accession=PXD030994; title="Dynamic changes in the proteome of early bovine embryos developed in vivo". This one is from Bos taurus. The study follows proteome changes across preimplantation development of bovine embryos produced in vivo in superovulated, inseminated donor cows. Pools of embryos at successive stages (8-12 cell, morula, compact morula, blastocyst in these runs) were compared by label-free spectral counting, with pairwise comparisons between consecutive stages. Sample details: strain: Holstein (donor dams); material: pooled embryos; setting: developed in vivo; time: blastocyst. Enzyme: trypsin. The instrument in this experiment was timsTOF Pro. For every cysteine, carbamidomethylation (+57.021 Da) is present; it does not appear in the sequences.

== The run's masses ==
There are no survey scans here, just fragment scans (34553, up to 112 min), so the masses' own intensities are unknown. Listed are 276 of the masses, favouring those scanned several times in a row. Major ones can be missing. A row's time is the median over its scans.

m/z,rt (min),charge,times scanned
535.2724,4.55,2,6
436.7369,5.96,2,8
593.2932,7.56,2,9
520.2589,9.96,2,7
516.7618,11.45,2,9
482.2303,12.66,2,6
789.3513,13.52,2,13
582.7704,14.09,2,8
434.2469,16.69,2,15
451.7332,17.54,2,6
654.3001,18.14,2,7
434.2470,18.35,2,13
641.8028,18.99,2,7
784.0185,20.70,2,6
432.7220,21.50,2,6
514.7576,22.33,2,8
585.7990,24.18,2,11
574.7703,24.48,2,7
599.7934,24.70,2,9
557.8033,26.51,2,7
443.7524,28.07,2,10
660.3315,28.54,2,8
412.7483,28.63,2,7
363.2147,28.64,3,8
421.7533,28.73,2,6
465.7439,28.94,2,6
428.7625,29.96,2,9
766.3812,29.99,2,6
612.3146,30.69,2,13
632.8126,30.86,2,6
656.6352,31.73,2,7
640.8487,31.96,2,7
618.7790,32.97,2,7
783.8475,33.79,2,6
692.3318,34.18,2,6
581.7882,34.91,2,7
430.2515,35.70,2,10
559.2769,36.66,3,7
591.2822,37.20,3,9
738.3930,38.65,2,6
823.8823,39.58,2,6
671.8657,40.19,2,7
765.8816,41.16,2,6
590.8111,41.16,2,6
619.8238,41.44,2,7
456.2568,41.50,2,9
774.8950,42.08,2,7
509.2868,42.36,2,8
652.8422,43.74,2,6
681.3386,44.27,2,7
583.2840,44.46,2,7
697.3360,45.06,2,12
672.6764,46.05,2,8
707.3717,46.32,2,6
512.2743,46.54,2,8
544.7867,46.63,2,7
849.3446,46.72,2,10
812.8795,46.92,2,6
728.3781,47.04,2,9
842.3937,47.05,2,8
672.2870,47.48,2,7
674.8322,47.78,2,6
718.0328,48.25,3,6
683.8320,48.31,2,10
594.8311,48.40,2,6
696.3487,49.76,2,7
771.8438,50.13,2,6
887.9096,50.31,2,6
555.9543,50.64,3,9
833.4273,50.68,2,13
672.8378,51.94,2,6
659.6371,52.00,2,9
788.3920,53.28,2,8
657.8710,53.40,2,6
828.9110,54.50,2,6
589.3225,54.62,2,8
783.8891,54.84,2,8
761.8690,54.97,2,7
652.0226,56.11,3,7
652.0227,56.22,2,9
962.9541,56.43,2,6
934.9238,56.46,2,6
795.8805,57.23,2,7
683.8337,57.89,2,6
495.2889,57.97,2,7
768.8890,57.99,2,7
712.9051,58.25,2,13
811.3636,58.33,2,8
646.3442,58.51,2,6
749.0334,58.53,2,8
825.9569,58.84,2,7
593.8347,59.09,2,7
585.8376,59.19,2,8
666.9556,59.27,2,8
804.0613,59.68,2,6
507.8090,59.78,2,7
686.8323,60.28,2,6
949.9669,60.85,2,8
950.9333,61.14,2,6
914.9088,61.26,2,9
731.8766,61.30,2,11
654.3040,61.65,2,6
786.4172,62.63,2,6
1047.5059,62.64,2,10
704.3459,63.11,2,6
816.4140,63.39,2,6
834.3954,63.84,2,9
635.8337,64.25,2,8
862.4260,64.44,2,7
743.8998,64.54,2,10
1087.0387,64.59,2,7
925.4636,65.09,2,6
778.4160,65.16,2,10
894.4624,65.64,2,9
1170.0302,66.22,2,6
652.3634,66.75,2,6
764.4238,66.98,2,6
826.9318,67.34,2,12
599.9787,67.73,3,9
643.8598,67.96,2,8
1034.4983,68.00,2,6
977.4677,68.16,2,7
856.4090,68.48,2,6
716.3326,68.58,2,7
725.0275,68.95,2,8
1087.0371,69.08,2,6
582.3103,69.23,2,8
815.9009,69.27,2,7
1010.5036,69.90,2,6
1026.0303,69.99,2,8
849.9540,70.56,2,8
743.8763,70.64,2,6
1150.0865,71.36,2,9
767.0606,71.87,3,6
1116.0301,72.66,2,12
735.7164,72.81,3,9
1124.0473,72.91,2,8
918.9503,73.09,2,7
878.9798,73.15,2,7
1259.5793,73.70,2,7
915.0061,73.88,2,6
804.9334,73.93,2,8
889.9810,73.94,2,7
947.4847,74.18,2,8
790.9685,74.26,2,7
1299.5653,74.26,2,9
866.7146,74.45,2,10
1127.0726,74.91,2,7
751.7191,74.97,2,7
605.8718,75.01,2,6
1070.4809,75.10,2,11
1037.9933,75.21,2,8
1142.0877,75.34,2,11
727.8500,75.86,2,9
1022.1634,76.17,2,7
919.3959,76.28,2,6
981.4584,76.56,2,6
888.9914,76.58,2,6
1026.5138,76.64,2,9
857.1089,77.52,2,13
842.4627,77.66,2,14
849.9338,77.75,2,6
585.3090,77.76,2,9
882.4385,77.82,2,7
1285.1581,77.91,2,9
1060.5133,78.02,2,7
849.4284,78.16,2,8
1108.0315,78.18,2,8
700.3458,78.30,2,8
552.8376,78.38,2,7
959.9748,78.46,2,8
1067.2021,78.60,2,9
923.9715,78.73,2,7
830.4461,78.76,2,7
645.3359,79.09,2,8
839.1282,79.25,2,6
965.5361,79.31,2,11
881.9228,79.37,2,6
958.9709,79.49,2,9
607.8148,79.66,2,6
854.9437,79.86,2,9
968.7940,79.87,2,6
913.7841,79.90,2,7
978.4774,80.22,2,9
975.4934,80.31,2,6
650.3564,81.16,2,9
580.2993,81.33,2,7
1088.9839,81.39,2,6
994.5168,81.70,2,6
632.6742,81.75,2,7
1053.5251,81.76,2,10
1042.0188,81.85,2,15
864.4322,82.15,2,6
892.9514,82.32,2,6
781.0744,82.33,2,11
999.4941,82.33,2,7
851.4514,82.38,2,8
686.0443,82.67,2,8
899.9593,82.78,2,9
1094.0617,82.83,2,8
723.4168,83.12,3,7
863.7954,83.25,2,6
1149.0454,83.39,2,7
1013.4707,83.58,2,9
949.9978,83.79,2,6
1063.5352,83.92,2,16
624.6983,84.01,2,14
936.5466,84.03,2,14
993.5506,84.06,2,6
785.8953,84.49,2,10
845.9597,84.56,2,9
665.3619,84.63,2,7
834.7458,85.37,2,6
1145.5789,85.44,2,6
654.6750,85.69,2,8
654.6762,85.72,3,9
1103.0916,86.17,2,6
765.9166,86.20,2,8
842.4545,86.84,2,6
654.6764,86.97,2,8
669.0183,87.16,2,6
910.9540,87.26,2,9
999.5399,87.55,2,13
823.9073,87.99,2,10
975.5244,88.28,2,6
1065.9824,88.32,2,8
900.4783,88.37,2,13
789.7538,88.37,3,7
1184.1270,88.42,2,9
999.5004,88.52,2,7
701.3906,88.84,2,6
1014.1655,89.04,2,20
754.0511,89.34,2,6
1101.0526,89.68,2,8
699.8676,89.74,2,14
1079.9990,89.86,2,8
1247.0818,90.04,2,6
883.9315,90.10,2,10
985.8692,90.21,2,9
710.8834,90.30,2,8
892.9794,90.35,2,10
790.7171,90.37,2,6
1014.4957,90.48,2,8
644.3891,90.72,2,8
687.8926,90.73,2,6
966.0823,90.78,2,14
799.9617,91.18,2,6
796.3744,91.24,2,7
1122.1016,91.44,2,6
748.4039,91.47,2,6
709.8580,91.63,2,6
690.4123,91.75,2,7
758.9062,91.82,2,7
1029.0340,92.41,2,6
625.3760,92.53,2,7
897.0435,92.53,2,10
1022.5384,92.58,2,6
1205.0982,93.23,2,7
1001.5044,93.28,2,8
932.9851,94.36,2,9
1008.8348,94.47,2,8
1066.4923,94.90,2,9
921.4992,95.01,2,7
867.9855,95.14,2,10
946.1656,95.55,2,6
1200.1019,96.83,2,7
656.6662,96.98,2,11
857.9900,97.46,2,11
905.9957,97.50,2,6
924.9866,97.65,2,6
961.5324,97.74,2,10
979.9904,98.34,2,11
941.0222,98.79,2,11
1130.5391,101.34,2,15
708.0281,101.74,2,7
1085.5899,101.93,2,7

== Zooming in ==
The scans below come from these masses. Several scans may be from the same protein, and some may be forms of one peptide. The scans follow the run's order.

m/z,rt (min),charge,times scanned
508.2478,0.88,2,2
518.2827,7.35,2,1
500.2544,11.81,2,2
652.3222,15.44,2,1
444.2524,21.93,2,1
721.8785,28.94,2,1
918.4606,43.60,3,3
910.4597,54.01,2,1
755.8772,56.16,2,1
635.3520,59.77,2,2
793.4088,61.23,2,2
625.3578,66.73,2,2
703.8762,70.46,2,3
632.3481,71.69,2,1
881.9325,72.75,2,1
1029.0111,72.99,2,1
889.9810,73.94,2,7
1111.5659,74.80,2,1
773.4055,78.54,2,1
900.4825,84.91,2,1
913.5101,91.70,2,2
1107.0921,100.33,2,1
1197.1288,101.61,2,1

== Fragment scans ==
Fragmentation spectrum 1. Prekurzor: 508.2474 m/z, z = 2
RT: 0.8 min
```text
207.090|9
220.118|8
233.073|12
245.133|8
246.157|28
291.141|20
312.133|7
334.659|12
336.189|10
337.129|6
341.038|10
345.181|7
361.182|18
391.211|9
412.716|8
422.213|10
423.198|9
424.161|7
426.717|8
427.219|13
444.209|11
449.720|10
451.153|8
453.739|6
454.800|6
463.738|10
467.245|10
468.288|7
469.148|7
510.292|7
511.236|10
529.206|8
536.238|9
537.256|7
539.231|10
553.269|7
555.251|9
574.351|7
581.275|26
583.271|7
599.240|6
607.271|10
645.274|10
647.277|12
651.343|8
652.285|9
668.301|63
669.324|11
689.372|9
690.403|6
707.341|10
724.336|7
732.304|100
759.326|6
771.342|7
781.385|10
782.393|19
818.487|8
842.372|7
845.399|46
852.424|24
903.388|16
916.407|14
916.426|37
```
What each peak is:
732.304: y6
845.399: y7
916.426: y8
246.157: y2
581.275: y5-CH4SO
852.424: y8-CH4SO
361.182: y3
645.274: y5
423.198: y7(2+)
Proposed sequence: VALSHM[Oxidation]DAR
Est. probability: 99%

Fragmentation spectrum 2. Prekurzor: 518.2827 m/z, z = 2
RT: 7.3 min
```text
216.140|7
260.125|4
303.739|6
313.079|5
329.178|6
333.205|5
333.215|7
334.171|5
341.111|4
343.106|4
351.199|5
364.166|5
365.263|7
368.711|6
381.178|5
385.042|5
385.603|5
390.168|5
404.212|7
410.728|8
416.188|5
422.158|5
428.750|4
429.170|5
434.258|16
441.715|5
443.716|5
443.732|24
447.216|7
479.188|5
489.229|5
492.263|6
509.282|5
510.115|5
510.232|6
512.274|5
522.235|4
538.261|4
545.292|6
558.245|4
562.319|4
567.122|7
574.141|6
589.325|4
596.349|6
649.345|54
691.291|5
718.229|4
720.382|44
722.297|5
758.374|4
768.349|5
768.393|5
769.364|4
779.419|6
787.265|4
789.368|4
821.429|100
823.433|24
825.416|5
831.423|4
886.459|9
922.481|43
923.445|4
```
What each peak is:
821.429: y8
649.345: y6
720.382: y7
922.481: y9
434.258: y4
545.292: y5-NH3
509.282: precursor-H2O(2+)
562.319: y5
Proposed sequence: LTTASQTSVK
Est. probability: 99%

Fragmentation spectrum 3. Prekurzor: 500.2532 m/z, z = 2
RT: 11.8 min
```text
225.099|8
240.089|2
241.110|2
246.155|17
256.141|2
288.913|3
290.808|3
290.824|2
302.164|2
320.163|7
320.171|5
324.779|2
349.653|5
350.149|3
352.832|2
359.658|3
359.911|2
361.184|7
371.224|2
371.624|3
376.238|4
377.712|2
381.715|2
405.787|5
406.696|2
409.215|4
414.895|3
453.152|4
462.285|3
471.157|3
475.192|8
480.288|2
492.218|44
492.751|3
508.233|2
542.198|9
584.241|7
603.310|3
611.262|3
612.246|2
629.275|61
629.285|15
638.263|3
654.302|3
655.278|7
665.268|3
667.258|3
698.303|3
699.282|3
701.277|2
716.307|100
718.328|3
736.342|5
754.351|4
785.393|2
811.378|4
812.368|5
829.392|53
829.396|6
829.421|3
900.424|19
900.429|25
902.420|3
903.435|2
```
Against scan 1, the neutral mass is about 15.99 Da lighter. Shared peaks include scan 1's y2 and y3. Moved by the same mass: that scan's y5 to 629.285, y6 to 716.307, y7 to 829.396, y8 to 900.429.
What each peak is:
716.307: y6
492.218: y4
900.429: y8
246.155: y2
629.285: y5
225.099: int. SH
475.192: y4-NH3
361.184: y3
829.396: y7
812.368: y7-NH3
349.653: y6-H2O(2+)
320.171: b6(2+)
736.342: b7-H2O
811.378: y7-H2O
409.215: int. ALSH
754.351: b7
350.149: y6-NH3(2+)
698.303: y6-H2O
611.262: y5-H2O
699.282: y6-NH3
371.224: b4
406.696: y7-NH3(2+)
612.246: y5-NH3
Proposed sequence: VALSHMDAR
Est. probability: 99%

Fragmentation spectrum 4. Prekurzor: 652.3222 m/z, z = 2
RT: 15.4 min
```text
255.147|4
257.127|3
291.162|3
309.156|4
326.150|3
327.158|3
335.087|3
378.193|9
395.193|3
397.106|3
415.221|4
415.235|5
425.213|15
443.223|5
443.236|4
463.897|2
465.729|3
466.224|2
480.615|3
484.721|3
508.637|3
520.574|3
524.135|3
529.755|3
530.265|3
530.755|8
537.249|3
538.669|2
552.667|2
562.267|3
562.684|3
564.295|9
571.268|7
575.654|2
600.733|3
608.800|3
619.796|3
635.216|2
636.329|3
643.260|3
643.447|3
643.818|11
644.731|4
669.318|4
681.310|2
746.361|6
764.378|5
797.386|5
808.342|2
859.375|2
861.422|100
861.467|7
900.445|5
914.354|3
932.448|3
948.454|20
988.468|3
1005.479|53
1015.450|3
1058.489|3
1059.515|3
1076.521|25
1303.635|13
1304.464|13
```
What each peak is:
861.422: y9
1005.479: y11
1076.521: y12
948.454: y10
425.213: b6-H2O
1303.635: precursor
643.818: precursor-NH3(2+)
378.193: y4
564.295: y6
571.268: int. PEASVS
746.361: y8-H2O
764.378: y8
443.223: b6
669.318: b8
988.468: y11-NH3
1058.489: y12-H2O
529.755: y12-H2O(2+)
465.729: y10-H2O(2+)
291.162: y3
466.224: y10-NH3(2+)
Proposed sequence: AGVAGSPEASVSGSK
Est. probability: 99%

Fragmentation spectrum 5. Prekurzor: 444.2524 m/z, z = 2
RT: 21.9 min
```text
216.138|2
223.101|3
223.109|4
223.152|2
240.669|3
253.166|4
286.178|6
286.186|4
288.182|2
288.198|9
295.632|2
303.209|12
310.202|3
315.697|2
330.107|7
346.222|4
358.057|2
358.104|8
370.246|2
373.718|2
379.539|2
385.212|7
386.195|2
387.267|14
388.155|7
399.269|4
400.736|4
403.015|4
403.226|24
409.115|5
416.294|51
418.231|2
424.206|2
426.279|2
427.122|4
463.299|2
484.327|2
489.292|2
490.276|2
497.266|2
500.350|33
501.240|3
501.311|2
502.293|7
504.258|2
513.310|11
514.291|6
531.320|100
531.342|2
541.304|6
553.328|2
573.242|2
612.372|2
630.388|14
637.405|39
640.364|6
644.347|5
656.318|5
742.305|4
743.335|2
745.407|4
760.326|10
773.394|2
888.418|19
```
What each peak is:
637.405: y5
500.350: y4
387.267: y3
388.155: b3
400.736: y6(2+)
501.240: b4
223.101: a2
370.246: y3-NH3
463.299: int. HLLV
Proposed sequence: SYHLLVR
Est. probability: 95%

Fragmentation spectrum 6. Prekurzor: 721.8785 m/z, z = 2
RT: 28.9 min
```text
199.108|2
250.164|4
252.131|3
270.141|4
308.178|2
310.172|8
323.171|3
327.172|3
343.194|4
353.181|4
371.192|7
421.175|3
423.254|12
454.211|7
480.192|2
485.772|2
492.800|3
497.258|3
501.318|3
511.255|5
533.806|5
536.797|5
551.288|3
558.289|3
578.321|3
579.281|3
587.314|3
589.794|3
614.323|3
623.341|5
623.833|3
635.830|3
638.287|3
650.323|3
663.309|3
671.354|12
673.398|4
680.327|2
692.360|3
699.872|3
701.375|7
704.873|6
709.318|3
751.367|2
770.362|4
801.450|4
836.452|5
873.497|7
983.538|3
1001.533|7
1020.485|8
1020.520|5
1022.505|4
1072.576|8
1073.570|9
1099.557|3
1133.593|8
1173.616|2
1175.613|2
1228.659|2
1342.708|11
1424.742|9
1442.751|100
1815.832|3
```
What each peak is:
1442.751: precursor
423.254: y3
671.354: y12(2+)
310.172: y2
1072.576: y9
1133.593: b11
1001.533: y8
454.211: b9(2+)
371.192: b4
1020.520: b10
536.797: y9(2+)
353.181: b4-H2O
801.450: y6
270.141: b3
770.362: b8
343.194: a4
673.398: y5
614.323: y11-NH3(2+)
558.289: b11-H2O(2+)
578.321: y10-H2O(2+)
252.131: b3-H2O
983.538: y8-H2O
587.314: y10(2+)
1173.616: y10
199.108: b2
Proposed sequence: TPATAEAQHIIYK
Est. probability: 99%

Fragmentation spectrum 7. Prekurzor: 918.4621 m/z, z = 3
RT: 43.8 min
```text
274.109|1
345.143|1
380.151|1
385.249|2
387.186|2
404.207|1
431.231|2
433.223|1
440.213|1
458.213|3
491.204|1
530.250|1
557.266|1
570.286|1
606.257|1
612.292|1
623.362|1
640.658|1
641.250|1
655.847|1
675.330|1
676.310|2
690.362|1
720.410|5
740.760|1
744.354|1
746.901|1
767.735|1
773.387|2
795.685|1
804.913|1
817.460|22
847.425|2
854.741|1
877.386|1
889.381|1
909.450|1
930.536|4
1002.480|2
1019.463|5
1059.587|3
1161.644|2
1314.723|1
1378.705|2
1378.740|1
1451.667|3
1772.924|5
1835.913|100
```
What each peak is: no assignments
Proposed sequence: unidentified

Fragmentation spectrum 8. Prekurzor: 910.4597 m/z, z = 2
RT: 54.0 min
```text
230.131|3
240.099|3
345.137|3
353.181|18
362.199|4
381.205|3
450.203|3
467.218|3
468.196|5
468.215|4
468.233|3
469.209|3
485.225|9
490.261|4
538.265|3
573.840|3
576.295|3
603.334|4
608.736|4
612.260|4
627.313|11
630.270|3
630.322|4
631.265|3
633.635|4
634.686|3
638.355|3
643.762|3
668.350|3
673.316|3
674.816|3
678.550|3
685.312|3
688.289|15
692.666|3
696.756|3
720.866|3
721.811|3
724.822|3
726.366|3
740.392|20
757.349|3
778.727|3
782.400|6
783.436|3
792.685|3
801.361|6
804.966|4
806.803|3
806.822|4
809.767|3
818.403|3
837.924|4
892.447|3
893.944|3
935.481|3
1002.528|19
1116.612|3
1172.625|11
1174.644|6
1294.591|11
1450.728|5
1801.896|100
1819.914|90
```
What each peak is:
1819.914: precursor
740.392: y7
1002.528: y9
353.181: b3-NH3
688.289: b6-NH3
627.313: y6
1172.625: y11
485.225: b4
782.400: y14(2+)
801.361: b7-NH3
1450.728: y13
490.261: y5
362.199: y4
468.215: b4-NH3
837.924: y15-NH3(2+)
240.099: b2-NH3
818.403: b7
630.270: b5-H2O
720.866: b12-H2O(2+)
668.350: y12(2+)
467.218: b4-H2O
631.265: b5-NH3
Proposed sequence: QQLDYGIYVIHQAGSK
Est. probability: 99%

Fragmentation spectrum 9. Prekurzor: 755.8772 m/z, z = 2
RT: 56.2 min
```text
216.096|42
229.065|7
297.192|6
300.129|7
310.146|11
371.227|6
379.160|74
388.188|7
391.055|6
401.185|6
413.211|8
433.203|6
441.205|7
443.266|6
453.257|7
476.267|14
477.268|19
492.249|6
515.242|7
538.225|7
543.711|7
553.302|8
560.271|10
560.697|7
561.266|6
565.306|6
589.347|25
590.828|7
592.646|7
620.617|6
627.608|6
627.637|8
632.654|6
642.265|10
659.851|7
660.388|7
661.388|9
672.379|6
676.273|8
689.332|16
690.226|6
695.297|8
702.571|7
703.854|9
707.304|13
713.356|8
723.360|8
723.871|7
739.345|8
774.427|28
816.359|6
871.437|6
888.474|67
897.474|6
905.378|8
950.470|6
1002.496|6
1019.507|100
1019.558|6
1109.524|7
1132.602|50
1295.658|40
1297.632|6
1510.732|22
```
What each peak is:
1019.507: y9
379.160: b3
888.474: y8
1132.602: y10
216.096: b2
1295.658: y11
774.427: y7
589.347: y5
476.267: y4
703.854: y12-NH3(2+)
413.211: int. NNAI
905.378: b8-NH3
300.129: int. NNA
660.388: y6
371.227: y3-H2O
1002.496: y9-NH3
871.437: y8-NH3
492.249: b4
Proposed sequence: SQYIMNNAISEIK
Est. probability: 99%

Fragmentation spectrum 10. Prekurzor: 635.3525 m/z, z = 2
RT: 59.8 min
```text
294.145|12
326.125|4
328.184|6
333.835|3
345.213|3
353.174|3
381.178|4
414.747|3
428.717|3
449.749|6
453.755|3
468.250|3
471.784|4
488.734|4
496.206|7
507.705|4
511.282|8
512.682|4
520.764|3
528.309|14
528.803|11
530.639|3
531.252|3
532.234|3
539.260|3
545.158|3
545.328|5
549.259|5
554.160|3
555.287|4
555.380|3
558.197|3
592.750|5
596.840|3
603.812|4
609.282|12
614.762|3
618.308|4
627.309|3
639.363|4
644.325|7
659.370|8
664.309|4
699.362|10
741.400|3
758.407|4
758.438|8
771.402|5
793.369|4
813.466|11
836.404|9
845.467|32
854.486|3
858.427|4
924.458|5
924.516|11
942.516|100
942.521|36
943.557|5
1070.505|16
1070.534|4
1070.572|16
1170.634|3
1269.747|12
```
What each peak is:
942.521: y9
845.467: y8
528.309: y10(2+)
924.516: y9-H2O
758.438: y7
659.370: y6
511.282: int. PSVNL
328.184: b3
545.328: y5
1170.634: y11
345.213: y3
Proposed sequence: VDLPSVNLSTPK
Est. probability: 99%

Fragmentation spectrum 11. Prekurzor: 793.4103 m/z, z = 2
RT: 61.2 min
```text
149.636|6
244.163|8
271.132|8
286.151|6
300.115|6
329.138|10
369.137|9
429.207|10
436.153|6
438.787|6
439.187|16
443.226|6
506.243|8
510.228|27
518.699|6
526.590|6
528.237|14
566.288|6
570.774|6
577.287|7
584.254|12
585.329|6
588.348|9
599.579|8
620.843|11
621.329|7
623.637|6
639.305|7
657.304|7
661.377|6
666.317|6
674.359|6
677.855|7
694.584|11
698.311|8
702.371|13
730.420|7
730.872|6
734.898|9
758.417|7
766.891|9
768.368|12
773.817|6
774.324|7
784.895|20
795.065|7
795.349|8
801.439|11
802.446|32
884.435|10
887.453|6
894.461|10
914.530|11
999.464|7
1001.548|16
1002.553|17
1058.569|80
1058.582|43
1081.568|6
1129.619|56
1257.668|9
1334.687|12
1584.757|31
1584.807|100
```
What each peak is:
1129.619: y11
1058.582: y10
510.228: b6-H2O
784.895: precursor-NH3(2+)
1002.553: y9 13C
439.187: b5-H2O
1001.548: y9
528.237: b6
702.371: y6
801.439: y7
914.530: y8
329.138: b4
884.435: b10
1257.668: y12
999.464: b11
Proposed sequence: EGAAQAGSLVDGELLR
Est. probability: 99%

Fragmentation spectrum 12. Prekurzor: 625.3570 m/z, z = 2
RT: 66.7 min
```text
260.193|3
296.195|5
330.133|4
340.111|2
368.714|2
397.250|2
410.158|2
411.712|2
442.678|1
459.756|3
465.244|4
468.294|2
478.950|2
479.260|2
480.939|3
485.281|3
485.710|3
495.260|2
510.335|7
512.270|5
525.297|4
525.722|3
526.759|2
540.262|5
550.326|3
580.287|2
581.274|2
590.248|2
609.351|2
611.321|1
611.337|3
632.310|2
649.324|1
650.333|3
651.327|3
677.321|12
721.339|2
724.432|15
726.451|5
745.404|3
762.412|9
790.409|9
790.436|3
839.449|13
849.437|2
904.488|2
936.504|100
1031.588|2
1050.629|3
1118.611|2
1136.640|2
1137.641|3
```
What each peak is:
936.504: y8
724.432: y6
839.449: y7
677.321: int. PDVDLH
510.335: y4
540.262: int. PDVDL
296.195: b3-H2O
525.297: y9(2+)
260.193: y2
459.756: y8-H2O(2+)
397.250: y3
1031.588: y9-H2O
411.712: y7-NH3(2+)
1118.611: y10-H2O
Proposed sequence: ISIPDVDLHLK
Est. probability: 99%

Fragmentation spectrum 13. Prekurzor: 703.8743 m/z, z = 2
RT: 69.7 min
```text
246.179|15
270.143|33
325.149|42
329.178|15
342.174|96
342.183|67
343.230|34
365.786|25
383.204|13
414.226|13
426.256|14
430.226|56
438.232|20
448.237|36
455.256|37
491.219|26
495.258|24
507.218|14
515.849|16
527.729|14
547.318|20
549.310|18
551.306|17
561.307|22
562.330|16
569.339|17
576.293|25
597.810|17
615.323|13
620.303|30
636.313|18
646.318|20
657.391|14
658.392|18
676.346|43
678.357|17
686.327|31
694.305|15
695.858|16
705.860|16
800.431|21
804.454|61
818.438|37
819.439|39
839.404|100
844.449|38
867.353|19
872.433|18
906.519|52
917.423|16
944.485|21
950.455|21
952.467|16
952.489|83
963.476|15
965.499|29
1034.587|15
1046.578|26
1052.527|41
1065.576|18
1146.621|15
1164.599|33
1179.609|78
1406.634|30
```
What each peak is:
839.404: y7
342.174: b3
952.489: y8
1179.609: y10
430.226: y4-H2O
676.346: y6
325.149: b3-NH3
455.256: b4
448.237: y4
438.232: b4-NH3
1065.576: y9
246.179: y2
Proposed sequence: LNNLIYDISDVK
Est. probability: 99%
Likely also present: ITM[Oxidation]ELFSNIVPK/2 at m/z 704.38, with y3 343.230, y6 657.391, y7 804.454, y9 1046.578

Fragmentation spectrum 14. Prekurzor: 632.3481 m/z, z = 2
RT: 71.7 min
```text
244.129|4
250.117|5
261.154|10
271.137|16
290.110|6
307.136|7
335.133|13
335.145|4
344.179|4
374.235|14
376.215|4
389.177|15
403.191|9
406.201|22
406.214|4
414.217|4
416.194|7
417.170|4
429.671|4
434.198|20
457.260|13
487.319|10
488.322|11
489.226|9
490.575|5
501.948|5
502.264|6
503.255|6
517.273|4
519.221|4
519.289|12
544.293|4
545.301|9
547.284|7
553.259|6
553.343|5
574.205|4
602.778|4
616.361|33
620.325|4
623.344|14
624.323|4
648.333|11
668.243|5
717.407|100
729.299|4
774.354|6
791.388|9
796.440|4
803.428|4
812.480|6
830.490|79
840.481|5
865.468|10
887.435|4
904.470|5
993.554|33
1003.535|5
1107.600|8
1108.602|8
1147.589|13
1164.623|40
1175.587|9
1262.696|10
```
What each peak is:
717.407: y6
830.490: y7
1164.623: y10
616.361: y5
993.554: y8
434.198: b4
271.137: b3
623.344: precursor-H2O(2+)
374.235: y3
457.260: int. LTEL
1147.589: y10-NH3
335.133: int. GNY
519.289: a5
648.333: b6
487.319: y4
261.154: y2
545.301: y9-H2O(2+)
1108.602: y9 13C
1107.600: y9
416.194: b4-H2O
547.284: b5
812.480: y7-H2O
1003.535: b9
417.170: b4-NH3
244.129: y2-NH3
344.179: int. LTE
Proposed sequence: VGNYLTELLNK
Est. probability: 99%

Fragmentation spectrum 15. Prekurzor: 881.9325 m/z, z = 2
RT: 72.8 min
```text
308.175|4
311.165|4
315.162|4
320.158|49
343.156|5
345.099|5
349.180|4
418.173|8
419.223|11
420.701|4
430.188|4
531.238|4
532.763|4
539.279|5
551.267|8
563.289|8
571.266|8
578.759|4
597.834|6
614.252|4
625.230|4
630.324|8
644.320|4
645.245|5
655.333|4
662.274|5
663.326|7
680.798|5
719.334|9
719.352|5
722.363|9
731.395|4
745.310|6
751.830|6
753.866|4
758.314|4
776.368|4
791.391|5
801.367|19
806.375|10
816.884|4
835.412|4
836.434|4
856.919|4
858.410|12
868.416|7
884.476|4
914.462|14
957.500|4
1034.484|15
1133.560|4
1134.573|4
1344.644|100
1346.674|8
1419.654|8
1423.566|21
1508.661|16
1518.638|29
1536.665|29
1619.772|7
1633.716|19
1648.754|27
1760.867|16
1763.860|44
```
What each peak is:
1344.644: y12
320.158: b3
1034.484: y9
419.223: b4
806.375: y7
722.363: y13(2+)
630.324: b6
539.279: int. PNVDL
719.352: y6
349.180: y3
957.500: b9
1134.573: y10 13C
1133.560: y10
Proposed sequence: GYVVPNVDLSPLCSSR
Est. probability: 90%

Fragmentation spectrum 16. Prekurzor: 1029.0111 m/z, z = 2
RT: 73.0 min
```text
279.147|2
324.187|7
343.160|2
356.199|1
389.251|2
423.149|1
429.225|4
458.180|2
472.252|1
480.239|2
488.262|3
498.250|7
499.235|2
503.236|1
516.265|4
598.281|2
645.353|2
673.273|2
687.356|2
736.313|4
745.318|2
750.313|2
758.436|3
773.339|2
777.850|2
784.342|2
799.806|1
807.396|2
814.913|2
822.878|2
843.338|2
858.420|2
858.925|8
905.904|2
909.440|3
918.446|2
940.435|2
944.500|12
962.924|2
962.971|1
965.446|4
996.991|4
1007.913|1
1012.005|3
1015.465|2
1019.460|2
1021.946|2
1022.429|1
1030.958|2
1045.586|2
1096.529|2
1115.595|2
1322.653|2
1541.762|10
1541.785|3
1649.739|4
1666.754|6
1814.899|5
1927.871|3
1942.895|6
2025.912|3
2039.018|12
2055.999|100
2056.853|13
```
What each peak is:
944.500: y8
498.250: b5-H2O
324.187: b3-H2O
1814.899: y17
516.265: b5
1541.785: y14
758.436: y6
858.420: y16(2+)
645.353: y5
814.913: y15(2+)
Proposed sequence: EIVSSPTNDAVGELEQQLK
Est. probability: 90%

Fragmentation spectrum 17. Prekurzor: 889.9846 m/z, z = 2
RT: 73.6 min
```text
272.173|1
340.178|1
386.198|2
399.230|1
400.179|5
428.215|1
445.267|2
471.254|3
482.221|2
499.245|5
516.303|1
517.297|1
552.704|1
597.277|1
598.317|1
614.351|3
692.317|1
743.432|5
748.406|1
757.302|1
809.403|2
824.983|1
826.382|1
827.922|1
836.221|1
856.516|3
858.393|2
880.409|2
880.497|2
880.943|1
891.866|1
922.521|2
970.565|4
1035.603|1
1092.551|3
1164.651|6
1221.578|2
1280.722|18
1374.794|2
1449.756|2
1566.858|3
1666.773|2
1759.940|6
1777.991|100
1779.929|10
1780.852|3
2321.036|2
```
What each peak is:
1280.722: y13
743.432: y8
499.245: b5
970.565: y10
856.516: y9
471.254: a5
482.221: b5-NH3
1449.756: y15-NH3
809.403: b8
445.267: y4
516.303: y5
428.215: b4
Proposed sequence: VNVDAPNVNIGGLAANLK
Est. probability: 90%

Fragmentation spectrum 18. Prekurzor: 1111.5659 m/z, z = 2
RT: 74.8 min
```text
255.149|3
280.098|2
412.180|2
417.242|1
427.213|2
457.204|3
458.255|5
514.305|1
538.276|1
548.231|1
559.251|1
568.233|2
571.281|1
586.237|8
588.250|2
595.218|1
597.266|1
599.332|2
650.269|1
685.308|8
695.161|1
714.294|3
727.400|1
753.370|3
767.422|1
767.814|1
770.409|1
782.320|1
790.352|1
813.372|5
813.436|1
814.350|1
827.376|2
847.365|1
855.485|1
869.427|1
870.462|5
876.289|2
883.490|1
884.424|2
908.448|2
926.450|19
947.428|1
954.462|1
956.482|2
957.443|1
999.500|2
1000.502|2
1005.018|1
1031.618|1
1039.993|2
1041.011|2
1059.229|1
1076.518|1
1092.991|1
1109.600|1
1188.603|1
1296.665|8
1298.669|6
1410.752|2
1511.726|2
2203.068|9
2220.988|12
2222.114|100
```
What each peak is:
2222.114: precursor
926.450: b10
586.237: b7
1296.665: y13
685.308: b8
458.255: y4
813.372: b9
870.462: y9
457.204: b6
568.233: b7-H2O
908.448: b10-H2O
427.213: int. PSLE
999.500: y10
1000.502: y10 13C
813.436: y8
Proposed sequence: VDGGGAEVQLPSLEGGLNAPDVK
Est. probability: 90%

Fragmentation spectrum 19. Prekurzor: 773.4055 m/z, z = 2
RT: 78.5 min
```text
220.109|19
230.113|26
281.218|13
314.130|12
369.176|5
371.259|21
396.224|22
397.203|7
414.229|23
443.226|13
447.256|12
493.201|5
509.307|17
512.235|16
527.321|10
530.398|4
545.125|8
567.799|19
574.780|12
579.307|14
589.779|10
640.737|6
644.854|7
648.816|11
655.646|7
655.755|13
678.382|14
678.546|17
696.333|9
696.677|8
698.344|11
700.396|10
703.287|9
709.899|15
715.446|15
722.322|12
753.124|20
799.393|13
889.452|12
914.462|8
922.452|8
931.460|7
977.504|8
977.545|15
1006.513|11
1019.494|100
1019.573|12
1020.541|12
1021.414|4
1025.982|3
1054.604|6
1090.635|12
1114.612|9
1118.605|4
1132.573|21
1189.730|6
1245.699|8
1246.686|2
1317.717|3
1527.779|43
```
What each peak is:
1019.494: y9
230.113: b2
414.229: b4
396.224: b4-H2O
1132.573: y10
509.307: b5-H2O
579.307: y5
678.382: y6
527.321: b5
703.287: int. PDEVFD
922.452: y8
397.203: b4-NH3
Proposed sequence: QTALIPDEVFDAVK
Est. probability: 90%

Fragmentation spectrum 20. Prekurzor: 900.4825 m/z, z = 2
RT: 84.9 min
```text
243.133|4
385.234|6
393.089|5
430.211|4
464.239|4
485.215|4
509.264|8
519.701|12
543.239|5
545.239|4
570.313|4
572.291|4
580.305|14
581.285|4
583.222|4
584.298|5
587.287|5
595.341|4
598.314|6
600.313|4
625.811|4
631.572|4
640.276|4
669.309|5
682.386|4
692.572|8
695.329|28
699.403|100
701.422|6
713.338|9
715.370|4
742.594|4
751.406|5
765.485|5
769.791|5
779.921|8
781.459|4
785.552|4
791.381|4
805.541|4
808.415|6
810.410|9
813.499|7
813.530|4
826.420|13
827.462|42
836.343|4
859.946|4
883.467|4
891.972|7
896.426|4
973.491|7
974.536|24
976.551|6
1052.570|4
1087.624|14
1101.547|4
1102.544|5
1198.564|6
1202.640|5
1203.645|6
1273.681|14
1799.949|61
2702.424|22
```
What each peak is:
699.403: y6
1799.949: precursor
827.462: y7
695.329: b7-H2O
974.536: y8
1087.624: y9
1273.681: y11
580.305: b6-H2O
826.420: b8
713.338: b7
509.264: b5-H2O
973.491: b9
891.972: precursor-NH3(2+)
808.415: b8-H2O
598.314: b6
1203.645: y10 13C
1202.640: y10
682.386: y6-NH3
581.285: b6-NH3
243.133: b2
1101.547: b10
Proposed sequence: ELGLNADLFQPTNLVR
Est. probability: 90%

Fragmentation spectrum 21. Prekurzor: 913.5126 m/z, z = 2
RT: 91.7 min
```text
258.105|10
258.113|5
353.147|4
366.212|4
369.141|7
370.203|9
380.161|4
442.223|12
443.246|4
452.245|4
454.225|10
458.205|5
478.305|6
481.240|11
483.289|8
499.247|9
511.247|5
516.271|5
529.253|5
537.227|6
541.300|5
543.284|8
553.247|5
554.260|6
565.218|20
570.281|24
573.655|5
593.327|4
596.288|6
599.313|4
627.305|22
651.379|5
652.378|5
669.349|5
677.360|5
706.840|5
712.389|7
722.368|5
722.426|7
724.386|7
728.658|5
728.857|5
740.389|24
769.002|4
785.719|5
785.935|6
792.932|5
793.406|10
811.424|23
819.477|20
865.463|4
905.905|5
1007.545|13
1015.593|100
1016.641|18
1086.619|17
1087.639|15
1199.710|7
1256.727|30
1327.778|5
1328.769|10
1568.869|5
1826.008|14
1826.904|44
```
What each peak is:
1015.593: y9
1256.727: y12
740.389: b8
570.281: b6
811.424: b9
627.305: b7
819.477: y7
1086.619: y10
1826.008: precursor
1007.545: b11
442.223: int. LQEA
481.240: b5-H2O
793.406: b9-H2O
258.105: int. QE
370.203: b4
499.247: b5
722.426: y6
1199.710: y11
712.389: a8
478.305: y4
722.368: b8-H2O
1327.778: y13
792.932: y15(2+)
553.247: b6-NH3
599.313: a7
Proposed sequence: AGLQEAGLAPVPMIIFAK
Est. probability: 99%

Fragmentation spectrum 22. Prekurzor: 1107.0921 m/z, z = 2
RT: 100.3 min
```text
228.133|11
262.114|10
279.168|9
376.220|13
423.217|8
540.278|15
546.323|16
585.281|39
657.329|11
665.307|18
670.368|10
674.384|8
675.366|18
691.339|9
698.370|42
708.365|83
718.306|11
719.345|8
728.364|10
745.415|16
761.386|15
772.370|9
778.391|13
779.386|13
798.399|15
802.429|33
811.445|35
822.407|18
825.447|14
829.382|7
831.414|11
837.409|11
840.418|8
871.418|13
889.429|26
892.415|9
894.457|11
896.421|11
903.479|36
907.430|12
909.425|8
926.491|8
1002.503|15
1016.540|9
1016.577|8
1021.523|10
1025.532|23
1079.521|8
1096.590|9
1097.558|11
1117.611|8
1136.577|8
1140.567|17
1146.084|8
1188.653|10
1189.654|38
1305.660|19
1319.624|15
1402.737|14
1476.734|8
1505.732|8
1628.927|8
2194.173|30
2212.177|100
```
What each peak is:
698.370: b7
585.281: b6
903.479: y10
811.445: b8
802.429: y9
1025.532: b10
745.415: y8
546.323: y6
1402.737: y15
376.220: y4
1188.653: y13
1096.590: b11
1628.927: y17
674.384: y7
926.491: b9
1016.577: y11
1117.611: y12
Proposed sequence: DLGADIILDVATLTGAQGIATGK
Est. probability: 99%

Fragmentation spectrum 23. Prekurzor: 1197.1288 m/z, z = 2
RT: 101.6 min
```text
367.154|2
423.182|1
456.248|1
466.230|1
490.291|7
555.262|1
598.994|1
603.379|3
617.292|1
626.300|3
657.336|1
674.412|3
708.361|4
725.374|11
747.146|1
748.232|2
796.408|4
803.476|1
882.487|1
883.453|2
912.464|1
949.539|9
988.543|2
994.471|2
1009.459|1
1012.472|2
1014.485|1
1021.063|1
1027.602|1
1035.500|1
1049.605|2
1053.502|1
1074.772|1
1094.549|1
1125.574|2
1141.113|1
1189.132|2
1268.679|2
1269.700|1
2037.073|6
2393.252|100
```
What each peak is:
2393.252: precursor
725.374: b7
949.539: y8
490.291: y4
2037.073: y19
796.408: b8
708.361: b7-NH3
603.379: y5
674.412: y6
626.300: b6
883.453: b9
994.471: b10-H2O
1125.574: b11
1268.679: y11
1012.472: b10
Proposed sequence: LQDPATVASELGYVFQAITLTR
Est. probability: 90%

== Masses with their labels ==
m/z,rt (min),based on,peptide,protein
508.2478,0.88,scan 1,VALSHM[Oxidation]DAR,PTGFRN
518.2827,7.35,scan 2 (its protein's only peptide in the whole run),LTTASQTSVK,NOL7 (rests on one peptide)
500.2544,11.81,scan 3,VALSHMDAR,PTGFRN
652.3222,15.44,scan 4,AGVAGSPEASVSGSK,AHNAK
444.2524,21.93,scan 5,SYHLLVR,PTGFRN
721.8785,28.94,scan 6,TPATAEAQHIIYK,ETNPPL
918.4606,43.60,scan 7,unknown,-
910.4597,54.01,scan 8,QQLDYGIYVIHQAGSK,B4GALT4
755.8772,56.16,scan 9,SQYIMNNAISEIK,Transposase (Q1L836)
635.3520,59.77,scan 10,VDLPSVNLSTPK,AHNAK
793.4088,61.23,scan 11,EGAAQAGSLVDGELLR,GRIPAP1
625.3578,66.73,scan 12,ISIPDVDLHLK,AHNAK
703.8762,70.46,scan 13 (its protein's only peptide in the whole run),LNNLIYDISDVK,ELP4 (rests on one peptide)
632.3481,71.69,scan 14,VGNYLTELLNK,ETNPPL
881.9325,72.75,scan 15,GYVVPNVDLSPLCSSR,EXOSC8
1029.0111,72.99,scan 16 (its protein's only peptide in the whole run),EIVSSPTNDAVGELEQQLK,HOOK1 (rests on one peptide)
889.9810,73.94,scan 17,VNVDAPNVNIGGLAANLK,AHNAK
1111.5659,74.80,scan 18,VDGGGAEVQLPSLEGGLNAPDVK,AHNAK
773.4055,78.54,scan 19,QTALIPDEVFDAVK,LRRC40
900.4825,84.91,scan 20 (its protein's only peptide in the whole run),ELGLNADLFQPTNLVR,HECTD3 (rests on one peptide)
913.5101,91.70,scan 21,AGLQEAGLAPVPMIIFAK,UROD
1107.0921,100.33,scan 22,DLGADIILDVATLTGAQGIATGK,NPEPL1
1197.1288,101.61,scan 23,LQDPATVASELGYVFQAITLTR,UROD

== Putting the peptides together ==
- Scans 1, 3 and 5: 2 peptides of Prostaglandin F2 receptor negative regulator (PTGFRN, F1MT41). These scans cover residues 346-361 of its 879 residues.
- Scans 4, 10, 12, 17 and 18: 5 peptides of AHNAK nucleoprotein (AHNAK, A0A3Q1NE82). These scans cover residues 666-683, 820-830, 4992-5014, 5027-5038 and 5476-5490 of its 5640 residues.
- Scans 6 and 14: 2 peptides of Ethanolamine-phosphate phospho-lyase (ETNPPL, Q5E9S4). These scans cover residues 339-349 and 379-391 of its 497 residues.
- Scans 21 and 23: 2 peptides of Uroporphyrinogen decarboxylase (UROD, A0AAA9RWR1). These scans cover residues 121-142 and 246-263 of its 367 residues.